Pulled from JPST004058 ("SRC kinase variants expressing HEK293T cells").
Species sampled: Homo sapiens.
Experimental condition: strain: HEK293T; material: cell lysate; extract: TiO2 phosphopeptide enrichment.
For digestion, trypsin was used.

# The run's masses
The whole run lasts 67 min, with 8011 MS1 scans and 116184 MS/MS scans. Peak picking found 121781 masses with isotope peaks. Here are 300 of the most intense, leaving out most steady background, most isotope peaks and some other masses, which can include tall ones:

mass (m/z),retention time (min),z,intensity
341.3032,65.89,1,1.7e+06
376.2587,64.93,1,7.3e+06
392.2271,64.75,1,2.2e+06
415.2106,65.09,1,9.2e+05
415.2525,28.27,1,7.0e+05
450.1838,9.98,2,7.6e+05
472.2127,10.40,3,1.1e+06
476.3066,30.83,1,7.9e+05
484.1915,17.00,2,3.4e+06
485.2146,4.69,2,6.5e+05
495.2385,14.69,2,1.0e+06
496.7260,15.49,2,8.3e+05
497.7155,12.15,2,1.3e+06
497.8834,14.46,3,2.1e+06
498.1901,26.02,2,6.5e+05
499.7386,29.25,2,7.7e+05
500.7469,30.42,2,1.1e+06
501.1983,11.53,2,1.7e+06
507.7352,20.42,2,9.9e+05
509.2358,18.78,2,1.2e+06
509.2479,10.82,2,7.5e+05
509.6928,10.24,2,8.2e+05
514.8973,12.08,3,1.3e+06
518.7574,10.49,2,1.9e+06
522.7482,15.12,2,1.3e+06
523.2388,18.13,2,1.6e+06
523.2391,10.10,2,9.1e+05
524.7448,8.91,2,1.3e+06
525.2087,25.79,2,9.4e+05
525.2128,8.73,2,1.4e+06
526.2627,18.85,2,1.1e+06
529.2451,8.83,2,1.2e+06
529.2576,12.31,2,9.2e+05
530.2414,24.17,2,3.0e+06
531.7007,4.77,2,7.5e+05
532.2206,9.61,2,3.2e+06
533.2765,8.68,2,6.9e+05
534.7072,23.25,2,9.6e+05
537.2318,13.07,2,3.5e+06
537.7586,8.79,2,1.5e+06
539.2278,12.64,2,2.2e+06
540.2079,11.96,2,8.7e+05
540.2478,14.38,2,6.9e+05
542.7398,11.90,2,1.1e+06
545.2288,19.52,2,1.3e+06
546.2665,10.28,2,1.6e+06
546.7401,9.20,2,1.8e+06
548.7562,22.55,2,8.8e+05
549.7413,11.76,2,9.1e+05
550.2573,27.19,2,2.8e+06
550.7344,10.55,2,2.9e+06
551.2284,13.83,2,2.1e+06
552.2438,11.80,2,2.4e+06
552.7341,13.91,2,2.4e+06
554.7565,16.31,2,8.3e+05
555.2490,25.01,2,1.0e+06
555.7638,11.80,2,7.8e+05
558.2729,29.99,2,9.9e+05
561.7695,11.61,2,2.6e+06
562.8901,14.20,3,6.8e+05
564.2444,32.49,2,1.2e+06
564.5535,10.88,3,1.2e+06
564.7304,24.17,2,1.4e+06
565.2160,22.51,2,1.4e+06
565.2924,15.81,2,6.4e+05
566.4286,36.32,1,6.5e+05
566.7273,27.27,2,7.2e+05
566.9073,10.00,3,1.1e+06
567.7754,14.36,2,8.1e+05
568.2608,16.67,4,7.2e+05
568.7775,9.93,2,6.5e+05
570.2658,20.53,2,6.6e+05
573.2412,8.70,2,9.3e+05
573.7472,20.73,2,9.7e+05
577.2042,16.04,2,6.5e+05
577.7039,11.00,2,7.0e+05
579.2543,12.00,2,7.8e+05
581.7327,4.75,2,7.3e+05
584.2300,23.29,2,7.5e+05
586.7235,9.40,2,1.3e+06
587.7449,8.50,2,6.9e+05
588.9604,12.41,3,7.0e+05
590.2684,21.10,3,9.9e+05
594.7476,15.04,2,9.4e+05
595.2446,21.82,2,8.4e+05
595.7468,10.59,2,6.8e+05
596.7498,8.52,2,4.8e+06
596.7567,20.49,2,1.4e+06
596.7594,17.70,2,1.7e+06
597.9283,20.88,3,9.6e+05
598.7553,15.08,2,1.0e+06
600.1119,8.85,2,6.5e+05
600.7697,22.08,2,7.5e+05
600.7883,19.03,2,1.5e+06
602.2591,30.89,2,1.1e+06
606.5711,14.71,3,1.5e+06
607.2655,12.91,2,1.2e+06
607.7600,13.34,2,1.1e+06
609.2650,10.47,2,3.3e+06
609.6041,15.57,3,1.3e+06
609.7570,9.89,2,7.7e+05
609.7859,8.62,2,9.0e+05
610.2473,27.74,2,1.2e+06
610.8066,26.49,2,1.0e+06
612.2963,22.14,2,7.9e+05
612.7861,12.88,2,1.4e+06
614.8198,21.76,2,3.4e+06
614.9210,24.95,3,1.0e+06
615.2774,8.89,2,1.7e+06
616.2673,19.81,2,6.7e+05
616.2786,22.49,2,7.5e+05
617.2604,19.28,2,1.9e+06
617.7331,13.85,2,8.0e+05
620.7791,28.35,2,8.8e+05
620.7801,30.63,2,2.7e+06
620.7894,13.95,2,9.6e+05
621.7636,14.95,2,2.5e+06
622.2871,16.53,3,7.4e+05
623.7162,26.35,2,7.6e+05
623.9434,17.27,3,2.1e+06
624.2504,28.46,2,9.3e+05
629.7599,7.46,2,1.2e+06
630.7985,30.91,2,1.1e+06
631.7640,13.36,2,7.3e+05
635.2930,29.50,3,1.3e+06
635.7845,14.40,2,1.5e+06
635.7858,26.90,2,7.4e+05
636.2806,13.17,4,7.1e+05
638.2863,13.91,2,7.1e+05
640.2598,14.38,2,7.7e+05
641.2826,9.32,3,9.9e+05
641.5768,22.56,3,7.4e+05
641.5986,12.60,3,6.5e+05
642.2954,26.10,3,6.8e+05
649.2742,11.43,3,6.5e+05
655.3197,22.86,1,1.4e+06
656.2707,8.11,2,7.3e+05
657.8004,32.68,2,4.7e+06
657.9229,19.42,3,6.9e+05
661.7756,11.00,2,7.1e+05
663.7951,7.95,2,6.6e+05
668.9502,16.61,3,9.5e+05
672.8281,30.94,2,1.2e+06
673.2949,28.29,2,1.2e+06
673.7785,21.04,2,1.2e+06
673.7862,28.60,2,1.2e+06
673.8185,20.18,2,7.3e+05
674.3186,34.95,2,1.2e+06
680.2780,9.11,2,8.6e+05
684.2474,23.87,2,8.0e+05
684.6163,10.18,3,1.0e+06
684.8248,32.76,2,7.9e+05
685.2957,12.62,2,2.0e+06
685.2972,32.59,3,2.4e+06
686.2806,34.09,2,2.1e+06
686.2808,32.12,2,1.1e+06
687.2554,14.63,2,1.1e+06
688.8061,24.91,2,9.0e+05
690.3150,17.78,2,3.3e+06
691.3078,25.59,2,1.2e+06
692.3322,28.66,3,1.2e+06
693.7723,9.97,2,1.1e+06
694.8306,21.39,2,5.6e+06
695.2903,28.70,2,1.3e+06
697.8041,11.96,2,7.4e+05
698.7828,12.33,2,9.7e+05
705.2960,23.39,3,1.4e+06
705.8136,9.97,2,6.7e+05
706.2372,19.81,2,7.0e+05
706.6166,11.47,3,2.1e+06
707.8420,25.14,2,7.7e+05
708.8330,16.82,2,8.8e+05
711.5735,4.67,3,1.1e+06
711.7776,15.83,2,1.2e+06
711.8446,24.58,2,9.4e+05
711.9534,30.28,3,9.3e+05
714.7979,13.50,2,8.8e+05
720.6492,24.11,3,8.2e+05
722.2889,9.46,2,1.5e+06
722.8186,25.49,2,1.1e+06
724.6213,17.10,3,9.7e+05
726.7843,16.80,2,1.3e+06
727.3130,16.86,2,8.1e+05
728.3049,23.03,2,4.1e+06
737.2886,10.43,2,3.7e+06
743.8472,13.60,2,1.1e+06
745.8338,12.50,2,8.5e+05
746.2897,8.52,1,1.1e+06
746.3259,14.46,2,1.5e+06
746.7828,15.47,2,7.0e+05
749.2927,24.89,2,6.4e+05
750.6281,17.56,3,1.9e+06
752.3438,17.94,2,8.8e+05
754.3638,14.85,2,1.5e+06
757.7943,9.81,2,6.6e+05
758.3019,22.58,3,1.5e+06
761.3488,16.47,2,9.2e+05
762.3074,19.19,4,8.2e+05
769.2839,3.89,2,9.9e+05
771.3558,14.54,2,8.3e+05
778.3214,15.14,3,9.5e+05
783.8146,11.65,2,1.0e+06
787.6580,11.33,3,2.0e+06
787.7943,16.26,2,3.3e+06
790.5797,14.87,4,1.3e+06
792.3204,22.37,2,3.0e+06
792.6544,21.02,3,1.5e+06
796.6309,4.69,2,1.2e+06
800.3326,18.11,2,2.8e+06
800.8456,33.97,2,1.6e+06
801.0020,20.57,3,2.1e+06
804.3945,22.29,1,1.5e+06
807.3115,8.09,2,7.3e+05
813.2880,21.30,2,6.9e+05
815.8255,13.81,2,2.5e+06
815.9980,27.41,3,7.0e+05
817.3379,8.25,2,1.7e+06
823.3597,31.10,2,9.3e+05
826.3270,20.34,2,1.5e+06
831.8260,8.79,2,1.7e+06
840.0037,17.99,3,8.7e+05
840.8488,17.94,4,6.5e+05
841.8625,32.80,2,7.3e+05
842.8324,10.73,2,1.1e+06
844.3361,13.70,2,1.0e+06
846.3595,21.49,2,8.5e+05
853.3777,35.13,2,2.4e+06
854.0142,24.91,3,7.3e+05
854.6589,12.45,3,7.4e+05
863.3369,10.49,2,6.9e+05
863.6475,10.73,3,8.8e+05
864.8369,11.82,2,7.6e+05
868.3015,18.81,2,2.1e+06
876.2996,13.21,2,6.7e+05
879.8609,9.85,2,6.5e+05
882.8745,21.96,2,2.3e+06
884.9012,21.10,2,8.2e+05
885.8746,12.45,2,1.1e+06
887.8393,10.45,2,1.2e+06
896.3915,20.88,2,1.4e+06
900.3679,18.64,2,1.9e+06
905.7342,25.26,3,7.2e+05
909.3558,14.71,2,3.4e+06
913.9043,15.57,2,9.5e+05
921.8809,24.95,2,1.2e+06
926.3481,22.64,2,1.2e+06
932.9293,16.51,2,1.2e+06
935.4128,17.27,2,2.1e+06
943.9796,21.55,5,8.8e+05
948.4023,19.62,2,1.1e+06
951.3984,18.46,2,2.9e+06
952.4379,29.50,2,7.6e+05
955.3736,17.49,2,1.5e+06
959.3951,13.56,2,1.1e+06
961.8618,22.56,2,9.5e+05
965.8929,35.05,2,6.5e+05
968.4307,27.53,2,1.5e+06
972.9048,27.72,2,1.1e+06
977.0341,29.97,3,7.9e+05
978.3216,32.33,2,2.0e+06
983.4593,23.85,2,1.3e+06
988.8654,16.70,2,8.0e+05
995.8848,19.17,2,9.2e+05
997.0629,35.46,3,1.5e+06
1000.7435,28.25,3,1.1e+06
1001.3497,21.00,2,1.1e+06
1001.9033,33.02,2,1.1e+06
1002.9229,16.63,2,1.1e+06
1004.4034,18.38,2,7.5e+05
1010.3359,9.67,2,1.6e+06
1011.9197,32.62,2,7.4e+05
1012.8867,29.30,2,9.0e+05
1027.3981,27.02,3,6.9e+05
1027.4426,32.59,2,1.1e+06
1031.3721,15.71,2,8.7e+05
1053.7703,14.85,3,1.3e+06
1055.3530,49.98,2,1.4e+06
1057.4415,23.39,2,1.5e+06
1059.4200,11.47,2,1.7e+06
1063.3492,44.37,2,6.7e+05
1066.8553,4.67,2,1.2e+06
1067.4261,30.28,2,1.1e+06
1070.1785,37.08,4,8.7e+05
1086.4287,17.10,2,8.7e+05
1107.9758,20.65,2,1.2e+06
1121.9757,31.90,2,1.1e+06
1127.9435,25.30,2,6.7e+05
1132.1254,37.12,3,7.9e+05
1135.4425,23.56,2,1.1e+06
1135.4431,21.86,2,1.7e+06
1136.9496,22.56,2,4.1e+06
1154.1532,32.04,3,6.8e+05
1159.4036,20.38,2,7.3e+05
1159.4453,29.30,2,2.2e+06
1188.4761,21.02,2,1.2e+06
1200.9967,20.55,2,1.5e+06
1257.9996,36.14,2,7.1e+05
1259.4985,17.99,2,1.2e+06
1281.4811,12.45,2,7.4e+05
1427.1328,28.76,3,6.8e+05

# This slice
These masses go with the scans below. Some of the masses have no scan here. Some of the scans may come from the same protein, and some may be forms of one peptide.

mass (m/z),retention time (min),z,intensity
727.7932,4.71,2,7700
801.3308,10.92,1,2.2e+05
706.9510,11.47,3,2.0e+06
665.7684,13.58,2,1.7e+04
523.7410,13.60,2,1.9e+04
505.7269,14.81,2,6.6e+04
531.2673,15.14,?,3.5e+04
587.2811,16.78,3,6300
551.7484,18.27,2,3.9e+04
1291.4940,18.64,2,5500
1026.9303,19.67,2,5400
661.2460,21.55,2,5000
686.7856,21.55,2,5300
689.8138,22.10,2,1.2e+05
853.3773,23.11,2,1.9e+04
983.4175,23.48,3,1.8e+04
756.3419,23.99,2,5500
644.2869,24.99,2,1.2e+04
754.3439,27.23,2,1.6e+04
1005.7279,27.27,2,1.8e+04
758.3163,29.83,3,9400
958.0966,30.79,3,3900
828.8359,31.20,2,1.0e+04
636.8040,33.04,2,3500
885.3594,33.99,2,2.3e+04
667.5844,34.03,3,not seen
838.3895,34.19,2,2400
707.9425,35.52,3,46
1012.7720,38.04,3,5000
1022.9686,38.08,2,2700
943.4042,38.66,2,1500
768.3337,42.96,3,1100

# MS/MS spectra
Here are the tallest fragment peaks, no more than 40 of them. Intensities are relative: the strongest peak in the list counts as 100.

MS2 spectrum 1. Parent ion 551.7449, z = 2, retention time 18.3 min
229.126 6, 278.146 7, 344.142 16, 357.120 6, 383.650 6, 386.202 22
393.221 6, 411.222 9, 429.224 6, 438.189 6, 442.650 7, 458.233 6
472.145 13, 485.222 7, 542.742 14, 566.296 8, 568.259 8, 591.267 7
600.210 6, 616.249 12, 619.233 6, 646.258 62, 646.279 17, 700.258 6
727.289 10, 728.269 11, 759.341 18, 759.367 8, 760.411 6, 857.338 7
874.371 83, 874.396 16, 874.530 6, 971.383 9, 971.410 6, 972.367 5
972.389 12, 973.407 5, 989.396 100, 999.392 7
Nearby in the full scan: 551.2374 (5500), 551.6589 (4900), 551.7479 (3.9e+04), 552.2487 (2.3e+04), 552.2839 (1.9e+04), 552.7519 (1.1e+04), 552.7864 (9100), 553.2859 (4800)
Identified fragments: 646.26 y4, 759.34 y5 +L, 874.37 y6 +D, 989.40 y7 +D, 344.14 b3 +LDD, 700.26 b5 +LY[+79.9663], 386.20 y3-NH3, 857.34 y6-NH3, 971.38 y7-H2O, 972.37 y7-NH3, 542.74 p-H2O(2+), 357.12 LY[+79.9663] internal, 472.15 DLY[+79.9663] internal, 600.21 DLY[+79.9663]Q internal
Top hit: LDDLY[+79.9663]QQK
Probability: 99%
Source protein: Kinetochore protein NDC80 homolog (NDC80, O14777)

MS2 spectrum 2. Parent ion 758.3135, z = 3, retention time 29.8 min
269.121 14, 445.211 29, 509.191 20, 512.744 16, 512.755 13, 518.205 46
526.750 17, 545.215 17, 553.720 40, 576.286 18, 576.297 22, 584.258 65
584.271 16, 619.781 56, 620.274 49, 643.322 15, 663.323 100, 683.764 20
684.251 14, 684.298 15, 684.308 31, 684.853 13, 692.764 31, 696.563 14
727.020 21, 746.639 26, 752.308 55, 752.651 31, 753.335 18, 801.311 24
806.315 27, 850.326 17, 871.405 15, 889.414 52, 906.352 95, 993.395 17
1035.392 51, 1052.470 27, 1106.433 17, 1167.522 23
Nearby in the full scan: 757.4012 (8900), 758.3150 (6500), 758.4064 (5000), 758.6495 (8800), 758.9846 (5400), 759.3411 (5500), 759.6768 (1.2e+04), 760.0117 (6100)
Identified fragments: 576.29 y4, 663.32 y5 +S, 906.35 y6 +Y[+79.9663], 1035.39 y7 +E, 518.21 y7(2+), 1106.43 y8 +A, 553.72 y8(2+), 692.76 y10(2+) +YD, 889.41 b8, 445.21 b8(2+), 1052.47 b9 +Y, 526.75 b9(2+), 1167.52 b10 +D, 584.26 b10(2+), 619.78 b11(2+) +A, 684.30 b12(2+) +E, 509.19 y7-H2O(2+), 545.22 y8-NH3(2+), 683.76 y10-H2O(2+), 684.25 y10-NH3(2+), 871.41 b8-H2O, 752.31 p-H2O(3+), 752.65 p-NH3(3+)
Top hit: GHLHDLSEYDAEY[+79.9663]STWNR
Probability: 90%
Source protein: Splicing factor, suppressor of white-apricot homolog (SFSWAP, Q12872)

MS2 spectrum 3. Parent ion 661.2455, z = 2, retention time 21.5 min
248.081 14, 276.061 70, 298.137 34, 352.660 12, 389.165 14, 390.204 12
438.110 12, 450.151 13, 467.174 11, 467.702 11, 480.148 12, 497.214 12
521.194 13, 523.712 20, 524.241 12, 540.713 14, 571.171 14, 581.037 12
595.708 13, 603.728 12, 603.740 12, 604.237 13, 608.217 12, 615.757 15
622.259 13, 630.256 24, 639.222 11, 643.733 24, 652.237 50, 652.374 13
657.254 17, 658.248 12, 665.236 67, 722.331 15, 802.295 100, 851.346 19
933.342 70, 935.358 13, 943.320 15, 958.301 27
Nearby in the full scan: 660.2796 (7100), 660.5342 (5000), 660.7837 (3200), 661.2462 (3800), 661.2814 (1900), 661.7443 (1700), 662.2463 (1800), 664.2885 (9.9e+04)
Identified fragments: 608.22 y4, 665.24 y5 +G, 802.30 y6 +H, 933.34 y7 +M, 467.17 y7(2+), 523.71 y8(2+) +I, 603.73 y9(2+) +C[+57.0215], 276.06 b2 +DC[+57.0215], 657.25 b5 +IMH, 652.24 p-H2O(2+)
Top hit: DC[+57.0215]IMHGY[+79.9663]MSK
Probability: 99%
Source protein: Beta-adrenergic receptor kinase 1 (GRK2, P25098)

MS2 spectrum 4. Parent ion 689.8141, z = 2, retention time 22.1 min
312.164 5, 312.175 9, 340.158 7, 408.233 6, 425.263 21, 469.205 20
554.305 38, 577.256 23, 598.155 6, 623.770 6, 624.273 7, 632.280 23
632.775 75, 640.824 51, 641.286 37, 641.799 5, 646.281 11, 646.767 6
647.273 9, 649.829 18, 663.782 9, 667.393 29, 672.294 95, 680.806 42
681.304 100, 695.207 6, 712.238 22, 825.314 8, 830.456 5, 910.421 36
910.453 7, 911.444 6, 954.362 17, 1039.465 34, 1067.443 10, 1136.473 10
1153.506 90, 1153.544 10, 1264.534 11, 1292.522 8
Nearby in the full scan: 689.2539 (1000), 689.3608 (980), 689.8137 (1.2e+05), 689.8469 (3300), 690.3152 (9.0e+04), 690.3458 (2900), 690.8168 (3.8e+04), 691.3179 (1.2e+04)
Identified fragments: 312.18 y2 +HR, 425.26 y3 +L, 554.31 y4 +E, 667.39 y5 +I, 910.42 y6 +Y[+79.9663], 1039.47 y7 +E, 1153.51 y8 +N, 577.26 y8(2+), 641.29 y9(2+) +Q, 340.16 b3 +PQN, 469.21 b4 +E, 712.24 b5 +Y[+79.9663], 825.31 b6 +I, 954.36 b7 +E, 1067.44 b8 +L, 408.23 y3-NH3, 1136.47 y8-NH3, 1264.53 y9-NH3, 632.28 y9-H2O(2+), 632.78 y9-NH3(2+), 695.21 b5-NH3, 312.16 a3, 640.82 p-H3PO4(2+), 680.81 p-H2O(2+), 681.30 p-NH3(2+)
Top hit: PQNEY[+79.9663]IELHR
Probability: 99%
Source protein: Ribosome biogenesis protein NSA2 homolog (NSA2, O95478)

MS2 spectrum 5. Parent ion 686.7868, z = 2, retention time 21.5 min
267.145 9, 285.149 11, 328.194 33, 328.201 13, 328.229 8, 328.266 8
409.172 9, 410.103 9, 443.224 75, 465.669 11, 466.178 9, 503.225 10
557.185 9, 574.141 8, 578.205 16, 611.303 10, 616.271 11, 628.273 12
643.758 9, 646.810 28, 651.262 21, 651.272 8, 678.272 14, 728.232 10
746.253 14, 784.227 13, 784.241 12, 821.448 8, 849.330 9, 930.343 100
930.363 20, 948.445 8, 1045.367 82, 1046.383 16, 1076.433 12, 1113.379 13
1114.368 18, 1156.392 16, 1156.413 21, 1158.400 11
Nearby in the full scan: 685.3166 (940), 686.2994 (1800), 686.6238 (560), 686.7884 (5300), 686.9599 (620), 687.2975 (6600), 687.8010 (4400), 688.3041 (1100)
Identified fragments: 503.23 y3 +Y[+79.9663]LK, 746.25 y4 +Y[+79.9663], 930.34 y6 +PS, 465.67 y6(2+), 1045.37 y7 +D, 651.26 y9(2+) +KQ, 328.19 b3 +AKQ, 443.22 b4 +D, 1113.38 b8, 557.19 b8(2+), 1156.39 y8-NH3, 578.21 y8-H2O(2+), 678.27 p-NH3(2+)
Top hit: AKQDPSY[+79.9663]Y[+79.9663]LK
Probability: 99%
Source protein: RING-type E3 ubiquitin-protein ligase PPIL2 (PPIL2, Q13356)

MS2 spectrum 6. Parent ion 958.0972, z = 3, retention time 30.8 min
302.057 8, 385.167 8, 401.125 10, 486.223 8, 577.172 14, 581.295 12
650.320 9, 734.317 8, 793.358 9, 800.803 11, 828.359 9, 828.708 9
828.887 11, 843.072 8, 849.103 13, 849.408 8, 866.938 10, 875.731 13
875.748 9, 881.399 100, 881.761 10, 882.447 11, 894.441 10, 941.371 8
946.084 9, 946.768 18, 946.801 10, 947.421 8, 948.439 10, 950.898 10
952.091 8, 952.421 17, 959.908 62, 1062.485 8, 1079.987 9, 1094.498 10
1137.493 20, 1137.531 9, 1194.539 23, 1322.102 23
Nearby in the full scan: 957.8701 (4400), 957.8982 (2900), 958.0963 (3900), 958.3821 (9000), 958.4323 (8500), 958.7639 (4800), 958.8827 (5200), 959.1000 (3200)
Identified fragments: 1137.49 y21(2+), 881.40 y25(3+), 385.17 b4, 486.22 b5 +T, 1094.50 y9-H2O, 581.30 b6-H2O, 952.09 p-H2O(3+), 952.42 p-NH3(3+)
Top hit: ETPGTLSSDTNDSGVELGEESRSS[+79.9663]PLK
Probability: 40%
Other possibilities: ETPGTLSSDTNDSGVELGEESRS[+79.9663]SPLK, probability 10%; ETPGTLSSDTNDSGVELGEES[+79.9663]RSSPLK, probability 5%
Source protein: Transforming acidic coiled-coil-containing protein 1 (TACC1, O75410), if the peptide is right

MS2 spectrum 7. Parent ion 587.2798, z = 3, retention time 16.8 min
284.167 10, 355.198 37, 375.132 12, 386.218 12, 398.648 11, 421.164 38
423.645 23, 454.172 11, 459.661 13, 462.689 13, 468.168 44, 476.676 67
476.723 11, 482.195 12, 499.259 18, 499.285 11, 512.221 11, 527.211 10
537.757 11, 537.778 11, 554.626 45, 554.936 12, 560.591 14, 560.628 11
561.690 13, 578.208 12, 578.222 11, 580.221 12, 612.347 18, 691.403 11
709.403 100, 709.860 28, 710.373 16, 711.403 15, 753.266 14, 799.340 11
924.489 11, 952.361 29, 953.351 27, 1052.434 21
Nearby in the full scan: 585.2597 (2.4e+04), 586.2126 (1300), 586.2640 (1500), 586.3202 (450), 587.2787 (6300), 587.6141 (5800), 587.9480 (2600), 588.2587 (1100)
Identified fragments: 284.17 y2 +HK, 499.26 y4 +TN, 612.35 y5 +L, 709.40 y6 +P, 355.20 y6(2+), 753.27 b5, 952.36 b7 +AQ, 476.68 b7(2+), 468.17 b7-NH3(2+), 554.63 p-H3PO4(3+)
Top hit: KHY[+79.9663]EDAQVPLTNHK
Probability: 90%
Source protein: Ubiquitin carboxyl-terminal hydrolase 3 (USP3, Q9Y6I4)

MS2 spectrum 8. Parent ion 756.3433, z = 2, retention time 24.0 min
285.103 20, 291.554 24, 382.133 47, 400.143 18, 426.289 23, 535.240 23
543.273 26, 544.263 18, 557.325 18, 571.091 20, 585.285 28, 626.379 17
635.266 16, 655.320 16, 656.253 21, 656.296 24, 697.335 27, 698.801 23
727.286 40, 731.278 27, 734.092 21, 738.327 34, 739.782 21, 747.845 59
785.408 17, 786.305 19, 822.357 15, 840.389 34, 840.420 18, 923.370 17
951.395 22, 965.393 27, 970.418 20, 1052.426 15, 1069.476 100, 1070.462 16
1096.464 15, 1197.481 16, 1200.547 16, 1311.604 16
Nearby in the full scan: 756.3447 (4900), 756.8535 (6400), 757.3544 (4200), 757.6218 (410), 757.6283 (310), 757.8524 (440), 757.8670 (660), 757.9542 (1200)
Identified fragments: 656.25 y4, 727.29 y5 +A, 1069.48 y8 +TQL, 535.24 y8(2+), 1311.60 y10 +IE, 544.26 b5, 785.41 b7 +QL, 822.36 y6-H2O, 951.40 y7-NH3
Top hit: EAIETQLAEY[+79.9663]HK
Probability: 90%
Source protein: Kinetochore protein NDC80 homolog (NDC80, O14777)

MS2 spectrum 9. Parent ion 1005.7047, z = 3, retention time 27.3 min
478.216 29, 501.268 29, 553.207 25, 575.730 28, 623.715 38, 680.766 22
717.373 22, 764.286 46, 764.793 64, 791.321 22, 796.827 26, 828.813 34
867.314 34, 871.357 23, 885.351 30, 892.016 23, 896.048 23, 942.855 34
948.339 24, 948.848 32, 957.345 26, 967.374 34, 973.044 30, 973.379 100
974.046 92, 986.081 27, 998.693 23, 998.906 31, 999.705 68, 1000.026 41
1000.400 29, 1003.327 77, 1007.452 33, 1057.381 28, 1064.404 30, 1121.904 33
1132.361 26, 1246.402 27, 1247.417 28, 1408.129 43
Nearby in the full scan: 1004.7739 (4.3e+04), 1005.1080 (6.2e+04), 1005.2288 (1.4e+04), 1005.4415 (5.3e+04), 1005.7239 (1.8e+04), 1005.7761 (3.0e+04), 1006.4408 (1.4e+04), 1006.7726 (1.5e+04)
Identified fragments: 478.22 y4, 1003.33 y8, 1132.36 y9 +E, 1246.40 y10 +N, 623.72 y10(2+), 764.29 b13(2+), 828.81 b14(2+) +E, 885.35 b15(2+) +L, 1064.40 b18(2+) +NED, 1121.90 b19(2+) +D, 973.04 p-H3PO4(3+), 999.71 p-H2O(3+), 1000.03 p-NH3(3+), 764.79 b13(2+) iso1, 973.38 p-H3PO4(3+) iso1
Top hit: HSTSPSLDSEY[+79.9663]NEELNEDDS[+79.9663]QSDEK
Probability: 55%
Other possibilities: HSTS[+79.9663]PSLDSEYNEELNEDDS[+79.9663]QSDEK, probability 10%; HSTSPSLDS[+79.9663]EYNEELNEDDS[+79.9663]QSDEK, probability 10%; HSTSPSLDSEY[+79.9663]NEELNEDDSQS[+79.9663]DEK, probability 5%
Source protein: Replication factor C subunit 1 (RFC1, P35251), if the peptide is right

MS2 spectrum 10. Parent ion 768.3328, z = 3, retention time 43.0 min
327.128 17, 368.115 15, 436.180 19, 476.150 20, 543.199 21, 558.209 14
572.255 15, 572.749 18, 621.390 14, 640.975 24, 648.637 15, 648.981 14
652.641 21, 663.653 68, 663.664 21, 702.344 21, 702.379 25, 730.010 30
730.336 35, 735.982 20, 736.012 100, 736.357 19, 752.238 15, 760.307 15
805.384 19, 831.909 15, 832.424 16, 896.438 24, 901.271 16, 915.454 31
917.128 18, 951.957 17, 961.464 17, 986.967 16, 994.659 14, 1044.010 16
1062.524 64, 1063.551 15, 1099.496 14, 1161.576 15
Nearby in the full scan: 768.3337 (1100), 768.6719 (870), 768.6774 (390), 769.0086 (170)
Identified fragments: 702.34 y6, 915.45 y8 +NV, 1062.52 y9 +F, 1161.58 y10 +V, 831.91 y14(2+), 896.44 y15(2+) +E, 901.27 b7, 951.96 y16-NH3(2+), 543.20 b5-H3PO4
Top hit: S[+79.9663]ESQEEMLQVFNVETHTSK
Probability: 60%
Other possibilities: SES[+79.9663]QEEMLQVFNVETHTSK, probability 25%
Source protein: HEAT repeat-containing protein 1 (HEATR1, Q9H583)

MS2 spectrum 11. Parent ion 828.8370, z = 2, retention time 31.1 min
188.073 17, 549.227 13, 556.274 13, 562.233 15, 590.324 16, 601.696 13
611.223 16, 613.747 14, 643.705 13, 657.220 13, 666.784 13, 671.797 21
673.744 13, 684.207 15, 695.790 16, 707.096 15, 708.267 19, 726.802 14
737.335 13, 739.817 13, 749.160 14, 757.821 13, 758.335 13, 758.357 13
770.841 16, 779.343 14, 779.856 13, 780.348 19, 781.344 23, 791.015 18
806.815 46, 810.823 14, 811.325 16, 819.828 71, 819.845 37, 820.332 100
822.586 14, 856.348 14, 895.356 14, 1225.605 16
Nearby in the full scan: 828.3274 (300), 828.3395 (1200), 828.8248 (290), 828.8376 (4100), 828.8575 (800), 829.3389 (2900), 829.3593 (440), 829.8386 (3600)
Identified fragments: no assignments
Top hit: not identified

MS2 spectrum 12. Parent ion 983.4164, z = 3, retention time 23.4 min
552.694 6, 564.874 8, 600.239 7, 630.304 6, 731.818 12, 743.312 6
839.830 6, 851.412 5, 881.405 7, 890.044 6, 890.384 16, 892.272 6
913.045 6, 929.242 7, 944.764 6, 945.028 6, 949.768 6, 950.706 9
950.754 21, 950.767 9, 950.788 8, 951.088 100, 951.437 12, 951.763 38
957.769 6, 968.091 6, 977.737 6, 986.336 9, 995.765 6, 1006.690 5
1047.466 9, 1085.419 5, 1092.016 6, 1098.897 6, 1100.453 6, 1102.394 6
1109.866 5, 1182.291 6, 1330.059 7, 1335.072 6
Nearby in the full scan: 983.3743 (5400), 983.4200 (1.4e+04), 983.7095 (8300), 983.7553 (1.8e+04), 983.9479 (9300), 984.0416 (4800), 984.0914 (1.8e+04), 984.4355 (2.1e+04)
Identified fragments: 950.75 p-H3PO4(3+), 977.74 p-NH3(3+)
Top hit: LS[+79.9663]PERSSDSESNENEPHLPHGVS[+79.9663]QR
Probability: 25%
Other possibilities: LSPERSS[+79.9663]DSESNENEPHLPHGVS[+79.9663]QR, probability 5%; LSPERS[+79.9663]SDSESNENEPHLPHGVS[+79.9663]QR, probability 5%
Source protein: Zinc phosphodiesterase ELAC protein 2 (ELAC2, Q9BQ52), if the peptide is right

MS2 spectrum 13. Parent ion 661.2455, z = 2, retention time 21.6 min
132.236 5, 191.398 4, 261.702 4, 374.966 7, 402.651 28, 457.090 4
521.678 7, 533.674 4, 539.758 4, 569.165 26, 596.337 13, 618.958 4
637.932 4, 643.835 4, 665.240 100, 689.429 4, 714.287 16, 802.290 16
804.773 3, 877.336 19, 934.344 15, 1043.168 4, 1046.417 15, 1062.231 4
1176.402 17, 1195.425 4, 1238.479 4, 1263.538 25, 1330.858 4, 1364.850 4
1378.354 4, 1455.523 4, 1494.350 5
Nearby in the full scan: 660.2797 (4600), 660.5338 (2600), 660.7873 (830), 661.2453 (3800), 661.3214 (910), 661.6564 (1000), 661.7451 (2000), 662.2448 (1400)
Identified fragments: 665.24 y5, 802.29 y6 +H, 1046.42 y8 +IM
Top hit: DC[+57.0215]IMHGY[+79.9663]MSK
Probability: 75%
Other possibilities: DC[+57.0215]IMHGYMS[+79.9663]K, probability 10%
Source protein: Beta-adrenergic receptor kinase 1 (GRK2, P25098)

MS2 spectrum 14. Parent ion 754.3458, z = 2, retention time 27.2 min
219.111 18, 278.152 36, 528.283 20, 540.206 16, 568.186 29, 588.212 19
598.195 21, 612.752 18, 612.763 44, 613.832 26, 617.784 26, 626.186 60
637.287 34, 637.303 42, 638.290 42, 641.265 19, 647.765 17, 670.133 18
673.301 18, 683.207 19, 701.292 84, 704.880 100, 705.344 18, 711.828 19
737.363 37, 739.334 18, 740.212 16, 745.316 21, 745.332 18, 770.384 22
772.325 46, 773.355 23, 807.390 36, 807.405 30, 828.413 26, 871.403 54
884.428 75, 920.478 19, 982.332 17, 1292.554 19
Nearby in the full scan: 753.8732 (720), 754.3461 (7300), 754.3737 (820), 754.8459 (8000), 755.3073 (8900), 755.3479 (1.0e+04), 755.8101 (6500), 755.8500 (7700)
Identified fragments: 278.15 y2 +MK, 637.29 y5 +ETE, 807.39 y7 +AV, 920.48 y8 +I, 1292.55 y10 +Y[+79.9663]E, 588.21 b4, 701.29 b5 +I, 772.33 b6 +A, 871.40 b7 +V, 673.30 a5, 705.34 p-H3PO4(2+), 745.33 p-H2O(2+)
Top hit: SKY[+79.9663]EIAVETEMK
Probability: 99%
Source protein: Replication factor C subunit 1 (RFC1, P35251)

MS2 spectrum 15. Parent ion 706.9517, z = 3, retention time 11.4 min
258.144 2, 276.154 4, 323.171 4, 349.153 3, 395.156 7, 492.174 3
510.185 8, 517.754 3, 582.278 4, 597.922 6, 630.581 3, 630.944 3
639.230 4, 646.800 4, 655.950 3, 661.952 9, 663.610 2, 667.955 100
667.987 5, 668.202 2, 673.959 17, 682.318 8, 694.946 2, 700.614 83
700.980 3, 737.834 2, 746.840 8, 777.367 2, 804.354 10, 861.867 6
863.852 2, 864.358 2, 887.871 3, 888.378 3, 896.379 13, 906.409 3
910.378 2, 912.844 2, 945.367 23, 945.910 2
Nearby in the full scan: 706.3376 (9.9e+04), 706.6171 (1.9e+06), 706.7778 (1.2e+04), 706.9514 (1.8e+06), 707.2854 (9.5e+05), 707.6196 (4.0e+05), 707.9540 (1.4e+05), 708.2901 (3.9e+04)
Identified fragments: 276.15 y2 +EK, 777.37 y6, 906.41 y7 +E, 517.75 y8(2+) +K, 582.28 y9(2+) +E, 646.80 y10(2+) +E, 682.32 y11(2+) +A, 746.84 y12(2+) +E, 804.35 y13(2+) +D, 861.87 y14(2+) +D, 945.37 y15(2+) +S[+79.9663], 630.58 y15(3+), 258.14 y2-H2O, 737.83 y12-H2O(2+), 896.38 y15-H3PO4(2+), 945.91 y16-H3PO4(2+), 912.84 b15-H2O(2+), 673.96 p-H3PO4(3+), 700.61 p-H2O(3+)
Top hit: EVS[+79.9663]DDEAEEKEDKEEEK at M+1
Probability: 90%
Source protein: Heat shock protein HSP 90-alpha (HSP90AA1, P07900)

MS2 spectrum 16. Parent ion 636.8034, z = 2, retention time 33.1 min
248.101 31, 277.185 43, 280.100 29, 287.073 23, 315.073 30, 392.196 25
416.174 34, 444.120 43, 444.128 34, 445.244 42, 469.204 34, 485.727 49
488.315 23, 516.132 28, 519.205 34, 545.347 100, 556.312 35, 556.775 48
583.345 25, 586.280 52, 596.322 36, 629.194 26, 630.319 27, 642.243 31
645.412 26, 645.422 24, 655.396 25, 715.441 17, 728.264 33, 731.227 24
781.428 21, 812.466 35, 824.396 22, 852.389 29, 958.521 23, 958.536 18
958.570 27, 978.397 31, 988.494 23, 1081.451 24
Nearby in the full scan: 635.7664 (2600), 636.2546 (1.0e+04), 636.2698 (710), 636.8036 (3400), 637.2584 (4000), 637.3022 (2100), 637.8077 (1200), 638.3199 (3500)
Identified fragments: 488.32 y4, 545.35 y5 +G, 715.44 y7 +AV, 958.54 y9 +EN, 315.07 b2 +AY[+79.9663], 444.12 b3 +E, 629.19 b5 +NA, 728.26 b6 +V, 812.47 y8-NH3, 1081.45 b10-NH3
Top hit: AY[+79.9663]ENAVGILSR
Probability: 99%
Source protein: Golgin subfamily A member 3 (GOLGA3, Q08378)

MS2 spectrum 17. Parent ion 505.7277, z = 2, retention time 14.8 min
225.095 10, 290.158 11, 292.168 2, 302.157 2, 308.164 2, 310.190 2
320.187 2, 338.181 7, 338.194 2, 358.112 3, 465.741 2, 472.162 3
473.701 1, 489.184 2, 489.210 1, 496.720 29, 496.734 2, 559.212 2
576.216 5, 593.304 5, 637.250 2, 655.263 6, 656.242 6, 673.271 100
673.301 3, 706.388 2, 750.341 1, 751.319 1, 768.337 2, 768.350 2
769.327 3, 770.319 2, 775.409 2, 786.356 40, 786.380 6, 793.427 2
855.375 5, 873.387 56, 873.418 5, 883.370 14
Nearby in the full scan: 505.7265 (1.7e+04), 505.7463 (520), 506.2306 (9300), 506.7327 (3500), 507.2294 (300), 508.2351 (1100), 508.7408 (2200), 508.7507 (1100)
Identified fragments: 489.18 y3 +AY[+79.9663]R, 576.22 y4 +S, 673.27 y5 +P, 786.36 y6 +L, 873.39 y7 +S, 225.10 b2 +HS, 338.18 b3 +L, 593.30 b6 +PSA, 472.16 y3-NH3, 655.26 y5-H2O, 656.24 y5-NH3, 768.35 y6-H2O, 769.33 y6-NH3, 855.38 y7-H2O, 310.19 a3, 496.72 p-H2O(2+)
Top hit: HSLPSAY[+79.9663]R
Probability: 99%
Source protein: Splicing factor, suppressor of white-apricot homolog (SFSWAP, Q12872)

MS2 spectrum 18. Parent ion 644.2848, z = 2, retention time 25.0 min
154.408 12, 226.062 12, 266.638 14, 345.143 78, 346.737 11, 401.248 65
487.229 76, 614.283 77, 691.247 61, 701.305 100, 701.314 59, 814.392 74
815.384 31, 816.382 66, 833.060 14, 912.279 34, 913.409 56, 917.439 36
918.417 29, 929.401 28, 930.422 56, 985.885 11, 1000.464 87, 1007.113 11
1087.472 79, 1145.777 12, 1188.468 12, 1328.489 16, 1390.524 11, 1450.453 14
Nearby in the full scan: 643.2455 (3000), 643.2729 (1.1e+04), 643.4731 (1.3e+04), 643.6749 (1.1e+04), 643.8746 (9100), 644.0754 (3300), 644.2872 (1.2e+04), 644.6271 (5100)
Identified fragments: 701.31 y5, 814.39 y6 +L, 929.40 y7 +D, 1000.46 y8 +A, 1087.47 y9 +S, 345.14 ASAD internal
Top hit: EASADLSPY[+79.9663]VR
Probability: 99%
Source protein: AP-3 complex subunit beta-1 (AP3B1, O00203)

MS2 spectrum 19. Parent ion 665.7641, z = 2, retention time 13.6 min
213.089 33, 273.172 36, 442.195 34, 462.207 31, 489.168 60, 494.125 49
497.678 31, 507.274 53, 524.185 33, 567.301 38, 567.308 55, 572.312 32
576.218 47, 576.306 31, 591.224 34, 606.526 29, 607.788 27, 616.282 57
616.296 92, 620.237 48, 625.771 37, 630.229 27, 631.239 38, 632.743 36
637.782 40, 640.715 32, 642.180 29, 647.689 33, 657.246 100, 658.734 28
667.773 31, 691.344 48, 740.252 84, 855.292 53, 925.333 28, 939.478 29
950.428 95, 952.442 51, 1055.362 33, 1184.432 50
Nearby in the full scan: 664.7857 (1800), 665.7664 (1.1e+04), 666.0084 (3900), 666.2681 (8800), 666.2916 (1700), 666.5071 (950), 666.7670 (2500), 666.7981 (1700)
Identified fragments: 950.43 y8, 740.25 b5, 1055.36 b8 +NSN, 494.13 b3-H2O, 657.25 p-NH3(2+)
Top hit: HY[+79.9663]MEVNSNEK
Probability: 90%
Source protein: Shugoshin 2 (SGO2, Q562F6)

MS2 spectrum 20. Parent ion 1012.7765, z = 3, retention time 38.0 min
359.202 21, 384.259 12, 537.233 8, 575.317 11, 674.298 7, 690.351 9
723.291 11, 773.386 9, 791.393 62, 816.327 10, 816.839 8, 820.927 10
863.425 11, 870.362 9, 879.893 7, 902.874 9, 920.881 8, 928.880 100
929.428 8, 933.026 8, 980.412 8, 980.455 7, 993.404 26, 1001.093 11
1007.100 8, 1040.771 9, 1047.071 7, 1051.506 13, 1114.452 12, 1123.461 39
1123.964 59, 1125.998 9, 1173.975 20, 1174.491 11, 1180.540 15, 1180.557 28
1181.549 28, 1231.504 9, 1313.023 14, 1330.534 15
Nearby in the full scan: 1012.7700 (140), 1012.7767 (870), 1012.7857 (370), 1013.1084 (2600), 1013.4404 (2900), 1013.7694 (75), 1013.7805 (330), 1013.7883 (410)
Identified fragments: 359.20 y3 +SPR, 723.29 y13(2+), 928.88 y17(2+), 993.40 y18(2+) +E, 1123.46 y20(2+) +PY, 1173.98 y21(2+) +T, 1231.50 y22(2+) +D, 1313.02 y23(2+) +Y, 575.32 b5, 690.35 b6 +D, 791.39 b7 +T, 1051.51 b9 +PY, 1180.56 b10 +E, 674.30 y13-H3PO4(2+), 879.89 y17-H3PO4(2+), 1114.45 y20-H2O(2+), 773.39 b7-H2O, 1007.10 p-NH3(3+), 1123.96 y20(2+) iso1
Top hit: GIQLYDTPYEPEGQSVDSDSES[+79.9663]TVSPR
Probability: 35%
Other possibilities: GIQLYDTPYEPEGQSVDSDS[+79.9663]ESTVSPR, probability 25%; GIQLYDTPYEPEGQSVDS[+79.9663]DSESTVSPR, probability 15%; GIQLYDTPYEPEGQSVDSDSEST[+79.9663]VSPR, probability 10%
Source protein: SH2 domain-containing adapter protein B (SHB, Q15464)

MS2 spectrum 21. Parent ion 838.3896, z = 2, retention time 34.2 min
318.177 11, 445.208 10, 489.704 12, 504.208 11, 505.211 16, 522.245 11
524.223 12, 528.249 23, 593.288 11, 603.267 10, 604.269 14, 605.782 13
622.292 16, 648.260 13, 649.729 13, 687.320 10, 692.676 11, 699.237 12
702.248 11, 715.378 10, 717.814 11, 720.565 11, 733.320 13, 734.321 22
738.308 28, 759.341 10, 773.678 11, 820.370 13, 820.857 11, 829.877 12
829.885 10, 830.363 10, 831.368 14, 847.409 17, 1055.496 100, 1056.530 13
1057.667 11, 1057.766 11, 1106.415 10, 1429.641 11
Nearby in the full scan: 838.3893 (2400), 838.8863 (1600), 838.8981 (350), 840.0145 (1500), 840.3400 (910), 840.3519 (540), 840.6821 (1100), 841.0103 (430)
Identified fragments: 759.34 y5, 1055.50 y8 +PQA, 528.25 y8(2+), 1429.64 y12, 605.78 y10-NH3(2+), 603.27 b6-H2O, 829.88 p-NH3(2+)
Top hit: FVSDATPQAEVY[+79.9663]LR
Probability: 60%
Source protein: TBC1 domain family member 7 (TBC1D7, Q9P0N9), if the peptide is right

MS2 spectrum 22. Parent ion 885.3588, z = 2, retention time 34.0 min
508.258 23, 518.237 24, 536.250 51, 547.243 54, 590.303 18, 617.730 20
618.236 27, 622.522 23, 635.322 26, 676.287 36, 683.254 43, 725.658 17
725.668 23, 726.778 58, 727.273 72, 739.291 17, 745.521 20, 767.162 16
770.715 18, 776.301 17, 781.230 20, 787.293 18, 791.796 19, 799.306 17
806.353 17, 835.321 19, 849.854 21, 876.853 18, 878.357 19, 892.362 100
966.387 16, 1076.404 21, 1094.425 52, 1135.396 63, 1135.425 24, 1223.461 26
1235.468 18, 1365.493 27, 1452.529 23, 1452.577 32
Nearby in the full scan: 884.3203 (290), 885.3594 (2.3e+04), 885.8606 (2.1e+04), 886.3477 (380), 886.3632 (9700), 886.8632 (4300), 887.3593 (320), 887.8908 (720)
Identified fragments: 547.24 y5, 676.29 y6 +E, 892.36 y8 +SE, 1135.40 y9 +Y[+79.9663], 617.73 y10(2+) +V, 1365.49 y11 +M, 683.25 y11(2+), 1452.53 y12 +S, 726.78 y12(2+), 776.30 y13(2+) +V, 849.85 y14(2+) +F, 536.25 b5, 635.32 b6 +V, 878.36 b7 +Y[+79.9663], 1094.43 b9 +SE, 1223.46 b10 +E, 518.24 b5-H2O, 1076.40 b9-H2O, 508.26 a5, 876.85 p-NH3(2+), 618.24 y10(2+) iso1, 727.27 y12(2+) iso1
Top hit: AFVSMVY[+79.9663]SEEGAEDR
Probability: 99%
Source protein: Structural maintenance of chromosomes protein 1A (SMC1A, Q14683)

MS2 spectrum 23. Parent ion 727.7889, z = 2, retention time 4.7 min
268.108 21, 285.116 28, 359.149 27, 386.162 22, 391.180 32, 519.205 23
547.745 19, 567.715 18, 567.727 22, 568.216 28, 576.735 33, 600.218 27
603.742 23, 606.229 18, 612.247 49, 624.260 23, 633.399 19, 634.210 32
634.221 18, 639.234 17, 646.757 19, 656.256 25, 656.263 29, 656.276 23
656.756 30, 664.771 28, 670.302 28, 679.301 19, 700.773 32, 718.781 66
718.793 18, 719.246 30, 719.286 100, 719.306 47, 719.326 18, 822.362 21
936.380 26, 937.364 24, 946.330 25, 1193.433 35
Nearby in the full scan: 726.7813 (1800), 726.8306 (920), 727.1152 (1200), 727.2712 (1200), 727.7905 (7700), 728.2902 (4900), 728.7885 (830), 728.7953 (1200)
Identified fragments: 391.18 y3 +EDK, 634.21 y4 +Y[+79.9663], 936.38 y7 +SSK, 576.74 y9(2+) +TD, 612.25 y10(2+) +A, 519.21 b6, 606.23 b7 +S, 1193.43 b11, 567.73 y9-H2O(2+), 568.22 y9-NH3(2+), 603.74 y10-NH3(2+), 646.76 y11-H2O(2+), 285.12 b4-H2O, 386.16 b5-H2O, 718.78 p-H2O(2+), 719.29 p-NH3(2+)
Top hit: GSSATDSSKY[+79.9663]EDK
Probability: 98%
Source protein: PWWP domain-containing protein 2A (PWWP2A, Q96N64)

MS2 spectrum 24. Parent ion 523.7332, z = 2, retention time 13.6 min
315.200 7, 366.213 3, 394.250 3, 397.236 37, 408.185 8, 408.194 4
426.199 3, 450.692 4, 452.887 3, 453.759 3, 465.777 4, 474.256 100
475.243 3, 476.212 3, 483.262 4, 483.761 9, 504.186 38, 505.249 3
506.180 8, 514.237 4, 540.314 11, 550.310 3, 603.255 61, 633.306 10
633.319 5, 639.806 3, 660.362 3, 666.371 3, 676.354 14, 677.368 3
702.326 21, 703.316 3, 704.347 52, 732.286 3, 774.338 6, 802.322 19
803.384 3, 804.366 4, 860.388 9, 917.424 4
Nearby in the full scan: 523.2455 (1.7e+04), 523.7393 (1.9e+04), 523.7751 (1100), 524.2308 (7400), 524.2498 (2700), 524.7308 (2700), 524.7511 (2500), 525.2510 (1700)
Identified fragments: 504.19 y4, 603.26 y5 +V, 702.33 y6 +V, 803.38 y7 +T, 860.39 y8 +G, 917.42 y9 +G, 450.69 y9-NH3(2+), 426.20 b5-H2O
Top hit: EGGTVVY[+79.9663]GGK
Probability: 99%
Source protein: Alpha-aminoadipic semialdehyde dehydrogenase (ALDH7A1, P49419)

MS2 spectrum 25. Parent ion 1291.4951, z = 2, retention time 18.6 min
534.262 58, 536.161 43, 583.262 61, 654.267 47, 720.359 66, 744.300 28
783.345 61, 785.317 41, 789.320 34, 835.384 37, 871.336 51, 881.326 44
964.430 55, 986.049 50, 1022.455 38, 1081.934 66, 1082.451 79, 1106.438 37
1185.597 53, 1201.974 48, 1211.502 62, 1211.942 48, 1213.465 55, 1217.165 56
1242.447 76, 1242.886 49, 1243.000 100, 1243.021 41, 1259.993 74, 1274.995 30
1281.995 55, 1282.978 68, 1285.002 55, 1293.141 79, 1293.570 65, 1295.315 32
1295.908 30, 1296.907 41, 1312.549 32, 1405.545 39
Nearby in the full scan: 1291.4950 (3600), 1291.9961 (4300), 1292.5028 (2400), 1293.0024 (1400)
Identified fragments: 534.26 y5, 720.36 y7 +SV, 835.38 y8 +D, 964.43 y9 +E, 536.16 b5, 1282.98 p-NH3(2+)
Top hit: GTM[+15.9949]DDISQEEGSS[+79.9663]QGEDSVSGSQR
Probability: 30%
Other possibilities: GTM[+15.9949]DDISQEEGS[+79.9663]SQGEDSVSGSQR, probability 15%; GTM[+15.9949]DDIS[+79.9663]QEEGSSQGEDSVSGSQR, probability 15%
Source protein: Structural maintenance of chromosomes protein 1A (SMC1A, Q14683), if the peptide is right

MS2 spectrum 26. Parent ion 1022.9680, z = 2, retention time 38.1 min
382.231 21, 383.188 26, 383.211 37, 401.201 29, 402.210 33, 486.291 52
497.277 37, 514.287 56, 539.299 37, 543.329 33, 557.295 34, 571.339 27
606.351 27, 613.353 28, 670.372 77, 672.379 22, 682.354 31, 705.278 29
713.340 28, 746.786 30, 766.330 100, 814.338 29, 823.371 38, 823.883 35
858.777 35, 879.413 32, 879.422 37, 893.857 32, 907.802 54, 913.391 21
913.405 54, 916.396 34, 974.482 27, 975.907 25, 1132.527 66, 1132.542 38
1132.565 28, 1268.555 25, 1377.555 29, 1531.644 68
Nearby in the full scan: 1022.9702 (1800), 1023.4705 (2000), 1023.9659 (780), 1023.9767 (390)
Identified fragments: 1132.53 y10, 1531.64 y13 +GVY[+79.9663], 766.33 y13(2+), 879.41 y15(2+) +LI, 401.20 b4, 514.29 b5 +I, 670.37 b7 +GV, 913.41 b8 +Y[+79.9663], 383.19 b4-H2O, 486.29 a5
Top hit: AESLIGVY[+79.9663]PEQGDC[+57.0215]VISK
Probability: 90%
Source protein: Structural maintenance of chromosomes protein 1A (SMC1A, Q14683)

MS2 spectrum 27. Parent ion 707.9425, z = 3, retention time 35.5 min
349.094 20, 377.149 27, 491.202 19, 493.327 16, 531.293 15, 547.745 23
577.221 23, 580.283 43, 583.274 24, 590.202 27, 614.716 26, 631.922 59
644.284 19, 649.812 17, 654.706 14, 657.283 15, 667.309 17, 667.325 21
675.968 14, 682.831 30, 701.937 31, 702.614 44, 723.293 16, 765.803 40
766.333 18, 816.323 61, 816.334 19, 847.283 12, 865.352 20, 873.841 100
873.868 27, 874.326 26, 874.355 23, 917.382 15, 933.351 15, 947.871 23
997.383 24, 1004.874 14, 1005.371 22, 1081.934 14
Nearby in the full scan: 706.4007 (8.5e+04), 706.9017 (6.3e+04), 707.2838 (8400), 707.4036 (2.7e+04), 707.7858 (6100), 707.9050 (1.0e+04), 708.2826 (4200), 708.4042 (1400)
Identified fragments: 580.28 y6, 667.31 y7 +S, 644.28 y12(2+), 765.80 y13(2+) +Y[+79.9663], 816.32 y14(2+) +T, 873.84 y15(2+) +D, 1004.87 y17(2+) +DF, 701.94 p-H2O(3+), 1005.37 y17(2+) iso1
Top hit: [+42.0106]-ADFDTY[+79.9663]DDRAYSSFGGGR
Probability: 85%
Source protein: Eukaryotic translation initiation factor 4H (EIF4H, Q15056)

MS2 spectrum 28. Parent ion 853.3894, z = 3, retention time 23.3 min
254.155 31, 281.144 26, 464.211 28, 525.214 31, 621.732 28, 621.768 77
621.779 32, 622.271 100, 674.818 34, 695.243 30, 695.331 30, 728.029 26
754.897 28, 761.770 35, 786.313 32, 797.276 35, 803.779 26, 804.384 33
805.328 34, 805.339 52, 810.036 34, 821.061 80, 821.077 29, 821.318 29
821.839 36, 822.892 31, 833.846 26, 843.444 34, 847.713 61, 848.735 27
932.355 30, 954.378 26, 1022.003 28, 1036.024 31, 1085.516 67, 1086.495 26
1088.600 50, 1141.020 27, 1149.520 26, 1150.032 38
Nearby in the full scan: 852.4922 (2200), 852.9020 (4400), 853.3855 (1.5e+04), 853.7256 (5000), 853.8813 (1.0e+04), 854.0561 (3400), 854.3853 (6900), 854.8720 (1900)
Identified fragments: 1088.60 y9, 1149.52 y19(2+), 621.73 b10(2+), 786.31 b13(2+) +DLT, 1036.02 y18-H3PO4(2+), 1141.02 y19-NH3(2+), 833.85 b14-H2O(2+), 847.71 p-NH3(3+)
Top hit: MEEES[+79.9663]QSQGRDLTLEENQVKK
Probability: 45%
Other possibilities: MEEESQS[+79.9663]QGRDLTLEENQVKK, probability 40%
Source protein: Structural maintenance of chromosomes protein 1A (SMC1A, Q14683)

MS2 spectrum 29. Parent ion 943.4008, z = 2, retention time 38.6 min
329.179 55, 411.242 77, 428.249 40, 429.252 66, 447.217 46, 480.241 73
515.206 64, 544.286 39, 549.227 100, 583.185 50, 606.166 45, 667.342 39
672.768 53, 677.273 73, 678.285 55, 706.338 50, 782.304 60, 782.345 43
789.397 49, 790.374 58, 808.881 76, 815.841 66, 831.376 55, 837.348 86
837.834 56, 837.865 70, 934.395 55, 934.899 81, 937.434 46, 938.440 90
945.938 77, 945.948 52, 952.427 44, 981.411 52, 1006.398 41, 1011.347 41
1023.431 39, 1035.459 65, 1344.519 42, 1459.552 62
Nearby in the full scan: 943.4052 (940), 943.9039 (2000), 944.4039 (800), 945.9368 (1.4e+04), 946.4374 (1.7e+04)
Identified fragments: 549.23 y5, 677.27 y6 +Q, 790.37 y7 +I, 937.43 y8 +F, 329.18 b4, 428.25 b5 +V, 706.34 b7 +DY, 934.40 p-H2O(2+), 934.90 p-NH3(2+)
Top hit: LGSAVDYY[+79.9663]FIQDDGSR
Probability: 70%
Other possibilities: LGS[+79.9663]AVDYYFIQDDGSR, probability 10%; LGSAVDY[+79.9663]YFIQDDGSR, probability 5%
Source protein: DNA polymerase epsilon catalytic subunit A (POLE, Q07864)

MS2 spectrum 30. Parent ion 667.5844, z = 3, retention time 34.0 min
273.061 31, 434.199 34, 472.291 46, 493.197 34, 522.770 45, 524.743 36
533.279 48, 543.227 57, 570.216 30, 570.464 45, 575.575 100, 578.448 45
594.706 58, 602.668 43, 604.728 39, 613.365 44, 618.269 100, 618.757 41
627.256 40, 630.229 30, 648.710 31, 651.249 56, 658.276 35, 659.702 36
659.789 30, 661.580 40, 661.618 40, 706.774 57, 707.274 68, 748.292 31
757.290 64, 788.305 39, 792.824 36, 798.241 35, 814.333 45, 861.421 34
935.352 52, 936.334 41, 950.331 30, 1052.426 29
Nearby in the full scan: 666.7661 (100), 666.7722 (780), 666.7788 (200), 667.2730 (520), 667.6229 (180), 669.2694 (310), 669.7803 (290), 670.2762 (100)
Identified fragments: 651.25 y5, 788.31 y6 +H, 1052.43 y8 +YT, 706.77 y11(2+) +C[+57.0215]AE, 757.29 y12(2+) +T, 935.35 y14(2+) +Y[+79.9663]I, 748.29 y12-H2O(2+), 661.58 p-H2O(3+), 707.27 y11(2+) iso1
Top hit: MY[+79.9663]ITC[+57.0215]AEYTHFY[+79.9663]GGK
Probability: 90%
Source protein: RING-type E3 ubiquitin-protein ligase PPIL2 (PPIL2, Q13356)

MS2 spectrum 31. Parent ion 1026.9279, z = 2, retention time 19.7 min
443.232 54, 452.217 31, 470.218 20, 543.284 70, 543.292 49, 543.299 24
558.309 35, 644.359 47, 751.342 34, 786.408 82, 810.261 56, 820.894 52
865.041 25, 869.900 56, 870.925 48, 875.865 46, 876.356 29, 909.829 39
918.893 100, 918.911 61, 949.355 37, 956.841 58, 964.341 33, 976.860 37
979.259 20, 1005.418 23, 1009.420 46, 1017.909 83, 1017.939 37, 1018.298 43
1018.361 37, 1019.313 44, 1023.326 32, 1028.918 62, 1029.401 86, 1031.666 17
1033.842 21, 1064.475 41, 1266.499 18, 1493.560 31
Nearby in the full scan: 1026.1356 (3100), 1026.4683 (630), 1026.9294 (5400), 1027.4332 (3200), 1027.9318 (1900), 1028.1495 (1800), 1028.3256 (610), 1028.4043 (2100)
Identified fragments: 543.29 y5, 786.41 y8 +AAT, 918.89 y20(2+), 470.22 b5, 1029.40 b12, 869.90 y20-H3PO4(2+), 452.22 b5-H2O, 1017.91 p-H2O(2+)
Top hit: ESPGVGGGSGDEAS[+79.9663]AATPPSSR
Probability: 55%
Source protein: Zinc finger and BTB domain-containing protein 22 (ZBTB22, O15209), if the peptide is right

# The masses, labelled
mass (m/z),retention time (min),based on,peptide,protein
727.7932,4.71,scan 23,GSSATDSSKY[+79.9663]EDK,PWWP2A
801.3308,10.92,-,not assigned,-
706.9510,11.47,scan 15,EVS[+79.9663]DDEAEEKEDKEEEK at M+1,HSP90AA1
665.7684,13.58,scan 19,HY[+79.9663]MEVNSNEK,SGO2
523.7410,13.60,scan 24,EGGTVVY[+79.9663]GGK,ALDH7A1
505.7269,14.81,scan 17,HSLPSAY[+79.9663]R,SFSWAP
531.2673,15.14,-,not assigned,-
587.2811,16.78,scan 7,KHY[+79.9663]EDAQVPLTNHK,USP3
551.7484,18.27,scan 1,LDDLY[+79.9663]QQK,NDC80
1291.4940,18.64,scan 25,GTM[+15.9949]DDISQEEGSS[+79.9663]QGEDSVSGSQR (only a guess),"SMC1A, if the peptide is right"
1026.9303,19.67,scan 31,ESPGVGGGSGDEAS[+79.9663]AATPPSSR (uncertain),"ZBTB22, if the peptide is right"
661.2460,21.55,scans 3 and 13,DC[+57.0215]IMHGY[+79.9663]MSK,GRK2
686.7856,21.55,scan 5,AKQDPSY[+79.9663]Y[+79.9663]LK,PPIL2
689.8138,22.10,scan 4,PQNEY[+79.9663]IELHR,NSA2
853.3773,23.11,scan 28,MEEES[+79.9663]QSQGRDLTLEENQVKK (site uncertain),SMC1A
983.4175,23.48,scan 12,LS[+79.9663]PERSSDSESNENEPHLPHGVS[+79.9663]QR (only a guess),"ELAC2, if the peptide is right"
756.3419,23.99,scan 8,EAIETQLAEY[+79.9663]HK,NDC80
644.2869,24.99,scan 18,EASADLSPY[+79.9663]VR,AP3B1
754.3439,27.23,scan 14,SKY[+79.9663]EIAVETEMK,RFC1
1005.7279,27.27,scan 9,HSTSPSLDSEY[+79.9663]NEELNEDDS[+79.9663]QSDEK (uncertain),"RFC1, if the peptide is right"
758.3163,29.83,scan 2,GHLHDLSEYDAEY[+79.9663]STWNR,SFSWAP
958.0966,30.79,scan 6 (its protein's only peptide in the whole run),ETPGTLSSDTNDSGVELGEESRSS[+79.9663]PLK (only a guess),"TACC1, if the peptide is right (rests on one peptide)"
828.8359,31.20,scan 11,not assigned,-
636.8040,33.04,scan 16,AY[+79.9663]ENAVGILSR,GOLGA3
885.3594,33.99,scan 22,AFVSMVY[+79.9663]SEEGAEDR,SMC1A
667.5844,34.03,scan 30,MY[+79.9663]ITC[+57.0215]AEYTHFY[+79.9663]GGK,PPIL2
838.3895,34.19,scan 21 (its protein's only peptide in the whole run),FVSDATPQAEVY[+79.9663]LR (uncertain),"TBC1D7, if the peptide is right (rests on one peptide)"
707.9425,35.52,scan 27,[+42.0106]-ADFDTY[+79.9663]DDRAYSSFGGGR,EIF4H
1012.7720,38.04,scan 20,GIQLYDTPYEPEGQSVDSDSES[+79.9663]TVSPR (site uncertain),SHB
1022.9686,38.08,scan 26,AESLIGVY[+79.9663]PEQGDC[+57.0215]VISK,SMC1A
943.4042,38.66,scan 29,LGSAVDYY[+79.9663]FIQDDGSR (site uncertain),POLE
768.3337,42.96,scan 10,S[+79.9663]ESQEEMLQVFNVETHTSK (site uncertain),HEATR1

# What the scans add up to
- Scans 1 and 8: 2 peptides of Kinetochore protein NDC80 homolog (NDC80, O14777). These scans cover residues 406-417 and 510-517 of its 642 residues.
- Scans 2 and 17: 2 peptides of Splicing factor, suppressor of white-apricot homolog (SFSWAP, Q12872). These scans cover residues 78-95 and 790-797 of its 951 residues.
- Scans 5 and 30: 2 peptides of RING-type E3 ubiquitin-protein ligase PPIL2 (PPIL2, Q13356). These scans cover residues 11-25 and 189-198 of its 520 residues.
- Scans 22, 26 and 28: 3 peptides of Structural maintenance of chromosomes protein 1A (SMC1A, Q14683). These scans cover residues 78-92, 354-374 and 1197-1214 of its 1233 residues. Scan 25 may belong here too.